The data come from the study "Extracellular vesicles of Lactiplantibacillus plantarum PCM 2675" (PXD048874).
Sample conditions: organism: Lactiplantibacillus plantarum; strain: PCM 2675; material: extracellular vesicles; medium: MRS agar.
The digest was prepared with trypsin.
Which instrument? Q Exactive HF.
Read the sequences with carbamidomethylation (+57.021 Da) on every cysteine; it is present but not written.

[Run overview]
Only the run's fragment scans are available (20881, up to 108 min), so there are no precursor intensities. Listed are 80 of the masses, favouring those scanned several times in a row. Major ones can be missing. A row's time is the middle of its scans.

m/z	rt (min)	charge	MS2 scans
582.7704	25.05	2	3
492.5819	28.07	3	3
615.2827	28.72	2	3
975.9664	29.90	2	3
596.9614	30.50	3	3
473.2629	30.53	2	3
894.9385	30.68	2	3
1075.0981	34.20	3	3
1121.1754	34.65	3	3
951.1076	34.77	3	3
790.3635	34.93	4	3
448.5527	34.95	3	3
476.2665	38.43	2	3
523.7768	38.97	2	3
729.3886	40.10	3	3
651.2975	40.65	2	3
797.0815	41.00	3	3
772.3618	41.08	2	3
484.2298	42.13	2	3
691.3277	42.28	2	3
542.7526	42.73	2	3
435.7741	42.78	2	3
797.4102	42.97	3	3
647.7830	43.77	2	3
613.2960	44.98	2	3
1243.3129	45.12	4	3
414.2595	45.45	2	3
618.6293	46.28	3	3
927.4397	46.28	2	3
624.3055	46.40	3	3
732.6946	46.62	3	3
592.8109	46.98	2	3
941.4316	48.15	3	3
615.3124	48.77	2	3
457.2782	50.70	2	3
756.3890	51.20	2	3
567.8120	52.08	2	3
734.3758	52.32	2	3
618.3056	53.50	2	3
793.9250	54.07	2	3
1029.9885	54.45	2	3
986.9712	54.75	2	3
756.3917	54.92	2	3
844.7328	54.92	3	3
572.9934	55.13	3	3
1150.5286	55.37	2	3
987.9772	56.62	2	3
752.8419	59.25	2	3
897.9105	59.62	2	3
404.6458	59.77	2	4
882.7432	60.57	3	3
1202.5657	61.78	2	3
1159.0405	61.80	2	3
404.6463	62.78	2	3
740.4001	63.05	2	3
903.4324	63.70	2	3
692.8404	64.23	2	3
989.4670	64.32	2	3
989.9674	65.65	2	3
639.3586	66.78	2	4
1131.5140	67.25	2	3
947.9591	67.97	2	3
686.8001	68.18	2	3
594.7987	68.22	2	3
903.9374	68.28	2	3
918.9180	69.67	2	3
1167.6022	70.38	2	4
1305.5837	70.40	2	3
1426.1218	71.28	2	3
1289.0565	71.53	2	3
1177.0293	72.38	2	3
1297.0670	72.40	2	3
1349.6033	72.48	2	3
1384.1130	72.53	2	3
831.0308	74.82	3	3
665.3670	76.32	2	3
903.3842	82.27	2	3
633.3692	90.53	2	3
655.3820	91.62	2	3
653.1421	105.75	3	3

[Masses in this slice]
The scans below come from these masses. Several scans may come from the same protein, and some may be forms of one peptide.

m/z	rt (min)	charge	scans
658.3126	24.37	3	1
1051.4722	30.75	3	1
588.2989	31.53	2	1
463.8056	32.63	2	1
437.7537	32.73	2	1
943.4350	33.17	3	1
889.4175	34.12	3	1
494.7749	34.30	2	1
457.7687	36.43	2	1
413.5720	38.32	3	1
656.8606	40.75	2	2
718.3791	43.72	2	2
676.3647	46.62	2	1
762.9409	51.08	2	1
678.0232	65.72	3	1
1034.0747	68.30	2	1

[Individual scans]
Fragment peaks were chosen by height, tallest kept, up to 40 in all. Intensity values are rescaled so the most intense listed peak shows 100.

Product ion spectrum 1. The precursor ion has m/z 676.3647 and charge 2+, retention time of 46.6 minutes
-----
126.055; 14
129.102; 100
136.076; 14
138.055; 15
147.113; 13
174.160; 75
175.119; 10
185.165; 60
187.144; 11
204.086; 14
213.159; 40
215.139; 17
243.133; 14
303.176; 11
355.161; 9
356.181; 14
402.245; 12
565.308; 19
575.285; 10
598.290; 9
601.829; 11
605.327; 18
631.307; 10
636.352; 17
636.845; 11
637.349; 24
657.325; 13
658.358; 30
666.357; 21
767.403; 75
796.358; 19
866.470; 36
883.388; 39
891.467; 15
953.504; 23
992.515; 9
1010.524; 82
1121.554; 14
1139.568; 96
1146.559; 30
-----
Proposed sequence: VLEGSVTTYVQR
Estimated probability: 0.99
Other possibilities: none
Source protein: Universal stress protein family (Lp19_1563, A0A0M5IKJ9, Lactiplantibacillus plantarum)
Peaks accounted for: 1139.57 = y10, 1010.52 = y9, 767.40 = y6, 185.17 = a2, 213.16 = b2, 866.47 = y7, 953.50 = y8, 666.36 = y5, 565.31 = y4, 215.14 = int(LE-CO), 243.13 = int(LE), 1121.55 = y10-H2O, 136.08 = imm(Y), 402.25 = y3, 303.18 = y2, 175.12 = y1, 992.52 = y9-H2O

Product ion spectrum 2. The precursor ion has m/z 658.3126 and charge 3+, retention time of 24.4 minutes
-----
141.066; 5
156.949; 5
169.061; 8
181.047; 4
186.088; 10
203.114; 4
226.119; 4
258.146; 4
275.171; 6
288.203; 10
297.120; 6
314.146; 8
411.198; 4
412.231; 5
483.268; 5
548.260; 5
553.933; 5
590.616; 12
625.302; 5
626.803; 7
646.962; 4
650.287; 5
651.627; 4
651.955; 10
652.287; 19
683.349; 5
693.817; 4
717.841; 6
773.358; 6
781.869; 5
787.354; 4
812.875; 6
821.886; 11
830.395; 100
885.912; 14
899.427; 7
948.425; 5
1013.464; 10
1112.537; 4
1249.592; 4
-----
Proposed sequence: ANQPQNAHVNSEAEAHQK
Estimated probability: 0.99
Other possibilities: none
Source protein: Membrane protein involved in the export ofO-antigen teichoic acid lipoteichoic acid (JH395_09825, A0A0L7Y0X2, Lactiplantibacillus plantarum)
Peaks accounted for: 830.40 = y15(2+), 885.91 = y16-NH3(2+), 821.89 = y15-NH3(2+), 1013.46 = y9, 186.09 = b2, 169.06 = b2-NH3, 314.15 = b3, 899.43 = y8, 297.12 = b3-NH3, 773.36 = y14-NH3(2+), 717.84 = y13(2+), 275.17 = y2, 548.26 = y10-NH3(2+), 781.87 = y14(2+), 625.30 = y11(2+), 553.93 = y15(3+), 412.23 = y3, 683.35 = y6, 483.27 = y4, 1249.59 = y11, 1112.54 = y10, 258.15 = y2-NH3, 226.12 = int(QP), 411.20 = b4

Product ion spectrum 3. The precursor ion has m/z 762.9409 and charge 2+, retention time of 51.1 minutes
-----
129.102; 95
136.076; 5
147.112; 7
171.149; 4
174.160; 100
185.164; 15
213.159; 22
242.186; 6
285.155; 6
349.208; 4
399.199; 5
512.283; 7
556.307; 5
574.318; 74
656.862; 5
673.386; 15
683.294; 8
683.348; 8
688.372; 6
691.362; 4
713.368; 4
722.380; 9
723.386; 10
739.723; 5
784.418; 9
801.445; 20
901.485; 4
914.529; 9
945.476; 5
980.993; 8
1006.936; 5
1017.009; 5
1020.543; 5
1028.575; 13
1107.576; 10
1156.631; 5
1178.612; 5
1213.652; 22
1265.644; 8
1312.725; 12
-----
Proposed sequence: IVVGQNIQVPGATTK
Estimated probability: 0.99
Other possibilities: none
Source protein: LysM peptidoglycan-binding domain-containing protein (JH395_06210, A0AAP1JI66, Lactiplantibacillus plantarum)
Peaks accounted for: 129.10 = y1-H2O, 574.32 = y6, 213.16 = b2, 1213.65 = y12, 801.45 = y8, 185.16 = a2, 673.39 = y7, 1028.58 = y10, 1312.73 = y13, 784.42 = y8-NH3, 914.53 = y9, 147.11 = y1, 285.16 = int(VGQ), 1156.63 = y11, 656.86 = y13(2+), 399.20 = int(VGQN), 556.31 = y6-H2O, 349.21 = y3

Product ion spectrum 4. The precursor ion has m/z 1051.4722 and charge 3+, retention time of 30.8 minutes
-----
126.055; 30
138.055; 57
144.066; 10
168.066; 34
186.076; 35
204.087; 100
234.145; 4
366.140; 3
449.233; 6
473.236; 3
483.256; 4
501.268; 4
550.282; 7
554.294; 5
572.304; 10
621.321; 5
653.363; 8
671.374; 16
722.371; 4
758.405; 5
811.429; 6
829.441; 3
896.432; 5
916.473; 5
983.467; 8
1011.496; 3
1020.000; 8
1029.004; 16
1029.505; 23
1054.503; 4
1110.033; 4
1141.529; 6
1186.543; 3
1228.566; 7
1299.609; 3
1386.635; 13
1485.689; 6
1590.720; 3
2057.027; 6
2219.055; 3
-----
Proposed sequence: AVATSAAVSASSASSSTATSQSK with O-linked sugar of composition HexNAc3Hex3 (+1095.397 Da); the site is not settled
Estimated probability: 0.90
Other possibilities: none
Source protein: LysM peptidoglycan-binding domain-containing protein (JH395_06210, A0AAP1JI66, Lactiplantibacillus plantarum)
Peaks accounted for: 204.09 = ox HexNAc, 138.06 = ox HexNAc fragment, 186.08 = ox HexNAc-H2O, 168.07 = ox HexNAc-2H2O, 1029.51 = Y0(2+) 13C, 1029.00 = Y0(2+), 671.37 = b8, 1386.64 = y15, 572.30 = b7, 144.07 = ox HexNAc fragment, 983.47 = y10, 653.36 = b8-H2O, 1228.57 = y13, 550.28 = y5, 811.43 = b10-H2O, 1141.53 = y12, 449.23 = y4, 758.41 = b9, 916.47 = b11, 621.32 = y6, 896.43 = y9, 554.29 = b7-H2O, 501.27 = b6, 483.26 = b6-H2O, 722.37 = y7, 1054.50 = y11, 234.15 = y2, 829.44 = b10, 1299.61 = y14, 366.14 = ox HexHexNAc

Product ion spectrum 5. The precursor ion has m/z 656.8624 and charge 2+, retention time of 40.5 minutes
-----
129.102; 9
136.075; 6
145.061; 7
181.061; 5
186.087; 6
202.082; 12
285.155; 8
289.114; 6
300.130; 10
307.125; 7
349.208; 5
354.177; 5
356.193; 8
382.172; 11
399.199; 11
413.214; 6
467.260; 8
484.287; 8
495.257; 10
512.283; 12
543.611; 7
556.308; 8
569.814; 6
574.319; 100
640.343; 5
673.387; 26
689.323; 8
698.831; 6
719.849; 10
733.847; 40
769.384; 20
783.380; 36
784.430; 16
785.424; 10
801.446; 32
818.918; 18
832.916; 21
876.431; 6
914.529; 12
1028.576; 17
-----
Relative to scan 3, this peptide measures about 212.16 Da lighter. Shared peaks include that scan's y3, y6, y7, y8, y9 and y10.
Proposed sequence: VGQNIQVPGATTK
Estimated probability: 0.99
Other possibilities: none
Source protein: LysM peptidoglycan-binding domain-containing protein (JH395_06210, A0AAP1JI66, Lactiplantibacillus plantarum)
Peaks accounted for: 574.32 = y6, 801.45 = y8, 673.39 = y7, 1028.58 = y10, 512.28 = b5, 914.53 = y9, 382.17 = b4-NH3, 399.20 = b4, 300.13 = int(GQN), 495.26 = b5-NH3, 129.10 = a2, 556.31 = y6-H2O, 285.16 = b3, 356.19 = int(QNI), 484.29 = a5, 569.81 = y11-H2O(2+), 186.09 = int(GQ), 413.21 = int(GQNI), 640.34 = b6, 349.21 = y3

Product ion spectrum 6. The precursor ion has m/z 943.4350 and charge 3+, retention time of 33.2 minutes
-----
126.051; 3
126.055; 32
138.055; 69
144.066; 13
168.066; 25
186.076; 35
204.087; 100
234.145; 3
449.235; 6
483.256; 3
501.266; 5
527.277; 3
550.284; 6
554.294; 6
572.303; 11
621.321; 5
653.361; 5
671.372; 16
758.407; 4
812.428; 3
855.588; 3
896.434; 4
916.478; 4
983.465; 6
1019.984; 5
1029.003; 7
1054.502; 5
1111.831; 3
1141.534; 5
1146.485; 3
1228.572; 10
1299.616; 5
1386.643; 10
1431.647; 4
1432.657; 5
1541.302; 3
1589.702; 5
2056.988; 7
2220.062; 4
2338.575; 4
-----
Proposed sequence: AVATSAAVSASSASSSTATSQSK with O-linked sugar of composition HexNAc3Hex1 (+771.291 Da); the site is not settled
Estimated probability: 0.90
Other possibilities: none
Source protein: LysM peptidoglycan-binding domain-containing protein (JH395_06210, A0AAP1JI66, Lactiplantibacillus plantarum)
Peaks accounted for: 204.09 = ox HexNAc, 138.06 = ox HexNAc fragment, 186.08 = ox HexNAc-H2O, 168.07 = ox HexNAc-2H2O, 671.37 = b8, 144.07 = ox HexNAc fragment, 572.30 = b7, 1386.64 = y15, 1228.57 = y13, 1029.00 = Y0(2+), 2056.99 = Y0, 983.47 = y10, 449.24 = y4, 550.28 = y5, 554.29 = b7-H2O, 1299.62 = y14, 501.27 = b6, 621.32 = y6, 1054.50 = y11, 1141.53 = y12, 653.36 = b8-H2O, 916.48 = b11, 758.41 = b9, 896.43 = y9, 234.15 = y2, 483.26 = b6-H2O

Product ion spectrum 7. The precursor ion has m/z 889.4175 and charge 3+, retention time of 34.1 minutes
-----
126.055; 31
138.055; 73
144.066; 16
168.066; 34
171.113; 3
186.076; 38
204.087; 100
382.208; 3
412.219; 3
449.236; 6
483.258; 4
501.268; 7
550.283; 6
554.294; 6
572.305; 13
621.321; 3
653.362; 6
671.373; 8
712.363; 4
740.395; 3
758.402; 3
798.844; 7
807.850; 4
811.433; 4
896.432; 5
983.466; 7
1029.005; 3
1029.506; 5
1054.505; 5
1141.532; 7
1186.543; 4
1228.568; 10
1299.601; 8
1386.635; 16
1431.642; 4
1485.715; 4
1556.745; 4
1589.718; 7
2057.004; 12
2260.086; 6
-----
Proposed sequence: AVATSAAVSASSASSSTATSQSK with O-linked sugar of composition HexNAc3 (+609.238 Da) (unlocalised)
Estimated probability: 0.90
Other possibilities: none
Source protein: LysM peptidoglycan-binding domain-containing protein (JH395_06210, A0AAP1JI66, Lactiplantibacillus plantarum)
Peaks accounted for: 204.09 = ox HexNAc, 138.06 = ox HexNAc fragment, 186.08 = ox HexNAc-H2O, 168.07 = ox HexNAc-2H2O, 144.07 = ox HexNAc fragment, 1386.64 = y15, 572.31 = b7, 2057.00 = Y0, 1228.57 = y13, 671.37 = b8, 1299.60 = y14, 983.47 = y10, 501.27 = b6, 1141.53 = y12, 2260.09 = Y1, 554.29 = b7-H2O, 653.36 = b8-H2O, 449.24 = y4, 550.28 = y5, 1054.51 = y11, 1029.51 = Y0(2+) 13C, 896.43 = y9, 1485.72 = y16, 483.26 = b6-H2O, 1556.75 = y17, 811.43 = b10-H2O, 1029.01 = Y0(2+), 740.40 = b9-H2O, 758.40 = b9, 412.22 = b5-H2O, 621.32 = y6, 171.11 = b2

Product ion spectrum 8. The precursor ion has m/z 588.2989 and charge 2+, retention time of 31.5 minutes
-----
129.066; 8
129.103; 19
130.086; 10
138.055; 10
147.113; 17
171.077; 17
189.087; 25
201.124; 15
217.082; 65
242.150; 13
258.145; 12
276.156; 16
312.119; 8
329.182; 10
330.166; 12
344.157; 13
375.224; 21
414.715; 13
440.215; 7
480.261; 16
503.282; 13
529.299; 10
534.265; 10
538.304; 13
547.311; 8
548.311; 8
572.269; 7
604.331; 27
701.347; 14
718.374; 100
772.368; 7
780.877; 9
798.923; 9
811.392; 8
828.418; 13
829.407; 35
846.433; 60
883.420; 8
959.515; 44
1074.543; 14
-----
Proposed sequence: TDLQNTQVEK
Estimated probability: 0.99
Other possibilities: none
Source protein: Universal stress protein family (Lp19_1563, A0A0M5IKJ9, Lactiplantibacillus plantarum)
Peaks accounted for: 718.37 = y6, 217.08 = b2, 846.43 = y7, 959.52 = y8, 829.41 = y7-NH3, 604.33 = y5, 189.09 = a2, 375.22 = y3, 129.10 = y1-H2O, 147.11 = y1, 480.26 = y8(2+), 276.16 = y2, 701.35 = y6-NH3, 1074.54 = y9, 503.28 = y4, 242.15 = int(LQ), 414.72 = y7-H2O(2+), 828.42 = y7-H2O, 344.16 = int(QNT), 258.15 = y2-H2O, 330.17 = b3, 329.18 = int(TQV), 130.09 = y1-NH3, 883.42 = b8-NH3, 572.27 = b5, 440.22 = b4-H2O

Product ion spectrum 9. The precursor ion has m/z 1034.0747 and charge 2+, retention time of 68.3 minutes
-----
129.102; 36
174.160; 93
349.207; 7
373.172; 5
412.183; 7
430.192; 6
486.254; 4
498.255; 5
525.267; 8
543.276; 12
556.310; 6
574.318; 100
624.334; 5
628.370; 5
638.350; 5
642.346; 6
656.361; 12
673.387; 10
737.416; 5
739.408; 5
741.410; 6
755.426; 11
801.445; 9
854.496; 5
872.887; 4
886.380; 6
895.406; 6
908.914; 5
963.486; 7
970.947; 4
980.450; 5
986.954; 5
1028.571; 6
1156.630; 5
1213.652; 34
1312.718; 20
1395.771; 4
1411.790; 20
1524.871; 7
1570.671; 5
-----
Against scan 3, the neutral mass is about 542.27 Da heavier. Recurring here: scan 3's y3, y6, y7, y8, y10, y11, y12 and y13. Moved by the same mass: scan 3's b2 to 755.43 (b8 here).
Proposed sequence: GLSGDLIVVGQNIQVPGATTK
Estimated probability: 0.99
Other possibilities: none
Source protein: LysM peptidoglycan-binding domain-containing protein (JH395_06210, A0AAP1JI66, Lactiplantibacillus plantarum)
Peaks accounted for: 574.32 = y6, 129.10 = y1-H2O, 1213.65 = y12, 1411.79 = y14, 1312.72 = y13, 656.36 = b7, 543.28 = b6, 755.43 = b8, 673.39 = y7, 801.45 = y8, 525.27 = b6-H2O, 1524.87 = y15, 412.18 = b5-H2O, 349.21 = y3, 556.31 = y6-H2O, 1028.57 = y10, 430.19 = b5, 1156.63 = y11, 737.42 = b8-H2O, 628.37 = a7, 854.50 = b9, 373.17 = int(LSGD), 638.35 = b7-H2O

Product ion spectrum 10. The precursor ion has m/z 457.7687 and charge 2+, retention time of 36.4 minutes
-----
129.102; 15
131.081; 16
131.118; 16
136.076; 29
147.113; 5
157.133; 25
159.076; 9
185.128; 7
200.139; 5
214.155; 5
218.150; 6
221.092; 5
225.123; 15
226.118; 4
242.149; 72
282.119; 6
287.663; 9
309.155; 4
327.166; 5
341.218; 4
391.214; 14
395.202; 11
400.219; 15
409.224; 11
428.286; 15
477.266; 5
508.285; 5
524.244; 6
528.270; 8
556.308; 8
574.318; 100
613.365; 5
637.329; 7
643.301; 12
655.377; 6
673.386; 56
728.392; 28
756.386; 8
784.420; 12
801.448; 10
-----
Relative to scan 5, the neutral mass is about 398.19 Da lighter. Recurring here: that scan's y6, y7 and y8. Shifted by that mass: scan 5's b6 to 242.15 (b2 here).
Proposed sequence: IQVPGATTK
Estimated probability: 0.98
Other possibilities: none
Source protein: LysM peptidoglycan-binding domain-containing protein (JH395_06210, A0AAP1JI66, Lactiplantibacillus plantarum)
Peaks accounted for: 574.32 = y6, 242.15 = b2, 673.39 = y7, 129.10 = y1-H2O, 225.12 = b2-NH3, 784.42 = y8-NH3, 801.45 = y8, 287.66 = y6(2+), 556.31 = y6-H2O, 655.38 = y7-H2O, 477.27 = y5, 327.17 = int(PGAT), 147.11 = y1, 214.16 = a2, 226.12 = int(PGA), 341.22 = b3

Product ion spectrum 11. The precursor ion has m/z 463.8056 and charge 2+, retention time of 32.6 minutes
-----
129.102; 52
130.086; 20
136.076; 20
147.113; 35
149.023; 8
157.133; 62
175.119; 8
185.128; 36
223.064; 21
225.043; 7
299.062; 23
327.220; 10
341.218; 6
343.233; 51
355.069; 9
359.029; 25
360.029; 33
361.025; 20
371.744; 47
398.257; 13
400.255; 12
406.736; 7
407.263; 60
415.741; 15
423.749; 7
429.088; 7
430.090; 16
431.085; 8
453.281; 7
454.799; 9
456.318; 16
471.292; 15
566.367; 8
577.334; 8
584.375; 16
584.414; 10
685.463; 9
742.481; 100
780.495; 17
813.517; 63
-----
Proposed sequence: LAGTKLPVK
Estimated probability: 0.99
Other possibilities: none
Source protein: Large ribosomal subunit protein uL16 (rplP, Q88XX9, Lactiplantibacillus plantarum)
Peaks accounted for: 742.48 = y7, 813.52 = y8, 157.13 = a2, 407.26 = y8(2+), 129.10 = y1-H2O, 343.23 = y3, 371.74 = y7(2+), 185.13 = b2, 147.11 = y1, 130.09 = y1-NH3, 780.50 = b8, 584.38 = b6, 456.32 = y4, 471.29 = b5, 398.26 = y8-H2O(2+), 400.26 = int(GTKL), 584.41 = y5, 454.80 = precursor-H2O(2+), 685.46 = y6, 566.37 = b6-H2O, 453.28 = b5-H2O, 341.22 = b7(2+)

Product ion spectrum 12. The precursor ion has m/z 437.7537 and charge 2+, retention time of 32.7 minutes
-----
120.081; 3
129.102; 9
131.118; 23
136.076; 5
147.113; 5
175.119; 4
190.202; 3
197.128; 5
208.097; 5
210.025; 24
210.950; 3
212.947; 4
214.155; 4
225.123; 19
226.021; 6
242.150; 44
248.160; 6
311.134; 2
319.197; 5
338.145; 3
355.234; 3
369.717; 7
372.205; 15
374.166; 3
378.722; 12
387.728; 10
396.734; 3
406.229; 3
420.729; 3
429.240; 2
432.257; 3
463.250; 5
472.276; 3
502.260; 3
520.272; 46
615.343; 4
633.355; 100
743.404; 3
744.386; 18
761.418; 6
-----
Proposed sequence: LQIGGSATK
Estimated probability: 0.99
Other possibilities: none
Source protein: LysM peptidoglycan-binding domain-containing protein (JH395_06210, A0AAP1JI66, Lactiplantibacillus plantarum)
Peaks accounted for: 633.36 = y7, 520.27 = y6, 242.15 = b2, 225.12 = b2-NH3, 744.39 = y8-NH3, 372.21 = y8-H2O(2+), 129.10 = y1-H2O, 761.42 = y8, 248.16 = y2, 319.20 = y3, 147.11 = y1, 463.25 = y5, 615.34 = y7-H2O, 214.16 = a2, 406.23 = y4, 502.26 = y6-H2O, 743.40 = y8-H2O, 355.23 = b3, 429.24 = precursor-NH3(2+)

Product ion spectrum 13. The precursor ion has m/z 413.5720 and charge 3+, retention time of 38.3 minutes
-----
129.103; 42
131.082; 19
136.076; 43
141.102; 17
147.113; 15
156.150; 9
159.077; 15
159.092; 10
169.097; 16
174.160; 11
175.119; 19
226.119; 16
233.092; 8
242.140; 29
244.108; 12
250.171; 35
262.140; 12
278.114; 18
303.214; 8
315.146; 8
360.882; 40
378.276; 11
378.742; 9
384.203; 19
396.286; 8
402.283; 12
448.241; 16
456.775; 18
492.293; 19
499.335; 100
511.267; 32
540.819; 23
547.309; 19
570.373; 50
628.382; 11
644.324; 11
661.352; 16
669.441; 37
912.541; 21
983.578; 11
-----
Proposed sequence: GTPAGWVAPVKR
Estimated probability: 0.99
Other possibilities: none
Source protein: Large ribosomal subunit protein uL16 (rplP, Q88XX9, Lactiplantibacillus plantarum)
Peaks accounted for: 499.34 = y4, 570.37 = y5, 360.88 = y10(3+), 669.44 = y6, 250.17 = y4(2+), 511.27 = int(PAGWV), 540.82 = y10(2+), 912.54 = y8, 492.29 = y9(2+), 131.08 = a2, 175.12 = y1, 456.78 = y8(2+), 141.10 = int(PA-CO), 169.10 = int(PA), 226.12 = int(PAG), 159.08 = b2, 402.28 = y3, 244.11 = int(GW), 983.58 = y9, 159.09 = imm(W), 315.15 = int(AGW), 303.21 = y2

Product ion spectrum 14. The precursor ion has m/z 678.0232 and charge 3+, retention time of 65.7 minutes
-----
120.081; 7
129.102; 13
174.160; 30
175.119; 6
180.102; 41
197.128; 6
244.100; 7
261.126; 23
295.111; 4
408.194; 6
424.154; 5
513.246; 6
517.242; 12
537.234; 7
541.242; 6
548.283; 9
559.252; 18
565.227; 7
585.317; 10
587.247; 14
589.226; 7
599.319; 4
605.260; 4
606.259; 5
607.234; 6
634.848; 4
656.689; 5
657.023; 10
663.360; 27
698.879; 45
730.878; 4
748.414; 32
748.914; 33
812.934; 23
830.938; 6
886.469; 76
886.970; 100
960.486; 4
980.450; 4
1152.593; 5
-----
Proposed sequence: IM[+15.9949]FEVAGVPEEVAREALR
Estimated probability: 0.99
Other possibilities: none
Source protein: Large ribosomal subunit protein uL16 (rplP, Q88XX9, Lactiplantibacillus plantarum)
Peaks accounted for: 886.97 = y16(2+) 13C, 886.47 = y16(2+), 698.88 = y13(2+), 748.91 = y14(2+) 13C, 748.41 = y14(2+), 663.36 = y12(2+), 812.93 = y15(2+), 261.13 = b2, 585.32 = y10(2+), 657.02 = precursor-CH4SO(3+) 13C, 120.08 = imm(F), 537.23 = b4, 197.13 = b2-CH4SO, 408.19 = b3, 175.12 = y1, 656.69 = precursor-CH4SO(3+), 424.15 = int(M[+15.9949]FE), 1152.59 = y10-NH3, 634.85 = y11(2+), 295.11 = int(M[+15.9949]F), 960.49 = b9

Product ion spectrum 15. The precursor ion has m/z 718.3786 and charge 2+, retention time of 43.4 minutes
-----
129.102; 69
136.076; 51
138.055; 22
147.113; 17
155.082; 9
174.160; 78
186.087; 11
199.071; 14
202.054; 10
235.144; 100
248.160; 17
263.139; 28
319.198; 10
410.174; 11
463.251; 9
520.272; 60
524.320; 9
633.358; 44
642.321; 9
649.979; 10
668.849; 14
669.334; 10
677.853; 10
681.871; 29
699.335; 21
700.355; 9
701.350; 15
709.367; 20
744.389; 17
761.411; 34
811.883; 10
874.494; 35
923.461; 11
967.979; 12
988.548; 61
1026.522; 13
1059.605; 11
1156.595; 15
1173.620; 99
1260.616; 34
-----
Against scan 12, this peptide measures about 561.25 Da heavier. Shared peaks include scan 12's y1, y2, y3, y5, y6, y7 and y8.
Proposed sequence: YVGQNLQIGGSATK
Estimated probability: 0.99
Other possibilities: none
Source protein: LysM peptidoglycan-binding domain-containing protein (JH395_06210, A0AAP1JI66, Lactiplantibacillus plantarum)
Peaks accounted for: 235.14 = a2, 1173.62 = y12, 129.10 = y1-H2O, 988.55 = y10, 520.27 = y6, 136.08 = imm(Y), 633.36 = y7, 874.49 = y9, 761.41 = y8, 263.14 = b2, 744.39 = y8-NH3, 248.16 = y2, 147.11 = y1, 1156.60 = y12-NH3, 186.09 = int(GQ), 319.20 = y3, 463.25 = y5

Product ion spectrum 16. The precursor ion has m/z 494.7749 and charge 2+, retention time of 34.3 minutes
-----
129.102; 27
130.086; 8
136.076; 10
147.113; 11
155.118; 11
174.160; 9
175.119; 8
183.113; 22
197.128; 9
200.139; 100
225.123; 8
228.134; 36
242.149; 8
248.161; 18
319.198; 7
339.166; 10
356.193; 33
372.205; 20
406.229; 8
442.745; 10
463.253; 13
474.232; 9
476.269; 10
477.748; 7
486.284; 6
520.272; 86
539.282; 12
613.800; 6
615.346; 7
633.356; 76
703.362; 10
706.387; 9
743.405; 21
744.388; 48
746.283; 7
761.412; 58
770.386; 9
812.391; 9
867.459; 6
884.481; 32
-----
Relative to scan 12, the neutral mass is about 114.04 Da heavier. The peaks in common include scan 12's y1, y2, y3, y4, y5, y6, y7 and y8. Moved by the same mass: scan 12's b2 to 356.19 (b3 here).
Proposed sequence: NLQIGGSATK
Estimated probability: 0.99
Other possibilities: none
Source protein: LysM peptidoglycan-binding domain-containing protein (JH395_06210, A0AAP1JI66, Lactiplantibacillus plantarum)
Peaks accounted for: 200.14 = a2, 520.27 = y6, 633.36 = y7, 761.41 = y8, 744.39 = y8-NH3, 228.13 = b2, 356.19 = b3, 129.10 = y1-H2O, 743.41 = y8-H2O, 372.21 = y8-H2O(2+), 248.16 = y2, 463.25 = y5, 147.11 = y1, 339.17 = b3-NH3, 406.23 = y4, 242.15 = int(LQ), 130.09 = y1-NH3, 615.35 = y7-H2O, 319.20 = y3

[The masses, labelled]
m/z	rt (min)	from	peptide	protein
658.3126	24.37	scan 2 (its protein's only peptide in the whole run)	ANQPQNAHVNSEAEAHQK	Membrane protein involved in the export ofO-antigen teichoic acid lipoteichoic acid (A0A0L7Y0X2) (rests on one peptide)
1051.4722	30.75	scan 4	AVATSAAVSASSASSSTATSQSK with O-linked sugar of composition HexNAc3Hex3 (+1095.397 Da) (unlocalised)	LysM peptidoglycan-binding domain-containing protein (A0AAP1JI66)
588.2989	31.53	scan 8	TDLQNTQVEK	Universal stress protein family (A0A0M5IKJ9)
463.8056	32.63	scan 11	LAGTKLPVK	rplP
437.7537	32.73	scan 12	LQIGGSATK	LysM peptidoglycan-binding domain-containing protein (A0AAP1JI66)
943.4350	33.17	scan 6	AVATSAAVSASSASSSTATSQSK, carrying O-linked sugar of composition HexNAc3Hex1 (+771.291 Da) at an undetermined site	LysM peptidoglycan-binding domain-containing protein (A0AAP1JI66)
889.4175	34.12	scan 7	AVATSAAVSASSASSSTATSQSK and O-linked sugar of composition HexNAc3 (+609.238 Da), position not fixed by the fragments	LysM peptidoglycan-binding domain-containing protein (A0AAP1JI66)
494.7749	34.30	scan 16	NLQIGGSATK	LysM peptidoglycan-binding domain-containing protein (A0AAP1JI66)
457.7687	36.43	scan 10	IQVPGATTK	LysM peptidoglycan-binding domain-containing protein (A0AAP1JI66)
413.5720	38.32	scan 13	GTPAGWVAPVKR	rplP
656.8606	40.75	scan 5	VGQNIQVPGATTK	LysM peptidoglycan-binding domain-containing protein (A0AAP1JI66)
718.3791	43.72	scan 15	YVGQNLQIGGSATK	LysM peptidoglycan-binding domain-containing protein (A0AAP1JI66)
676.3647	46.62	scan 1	VLEGSVTTYVQR	Universal stress protein family (A0A0M5IKJ9)
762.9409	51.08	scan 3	IVVGQNIQVPGATTK	LysM peptidoglycan-binding domain-containing protein (A0AAP1JI66)
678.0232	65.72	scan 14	IM[+15.9949]FEVAGVPEEVAREALR	rplP
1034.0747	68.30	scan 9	GLSGDLIVVGQNIQVPGATTK	LysM peptidoglycan-binding domain-containing protein (A0AAP1JI66)

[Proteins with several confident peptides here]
- Scans 1 and 8: 2 peptides of Universal stress protein family (Lp19_1563, A0A0M5IKJ9, Lactiplantibacillus plantarum). These scans cover residues 147-158 and 169-178 of its 178 residues.
- Scans 3, 4, 5, 6, 7, 9, 10, 12, 15 and 16: 8 peptides of LysM peptidoglycan-binding domain-containing protein (JH395_06210, A0AAP1JI66, Lactiplantibacillus plantarum). These scans cover residues 72-85, 129-149 and 245-267 of its 496 residues.
- Scans 11, 13 and 14: 3 peptides of Large ribosomal subunit protein uL16 (rplP, Q88XX9, Lactiplantibacillus plantarum). These scans cover residues 88-99 and 102-128 of its 144 residues.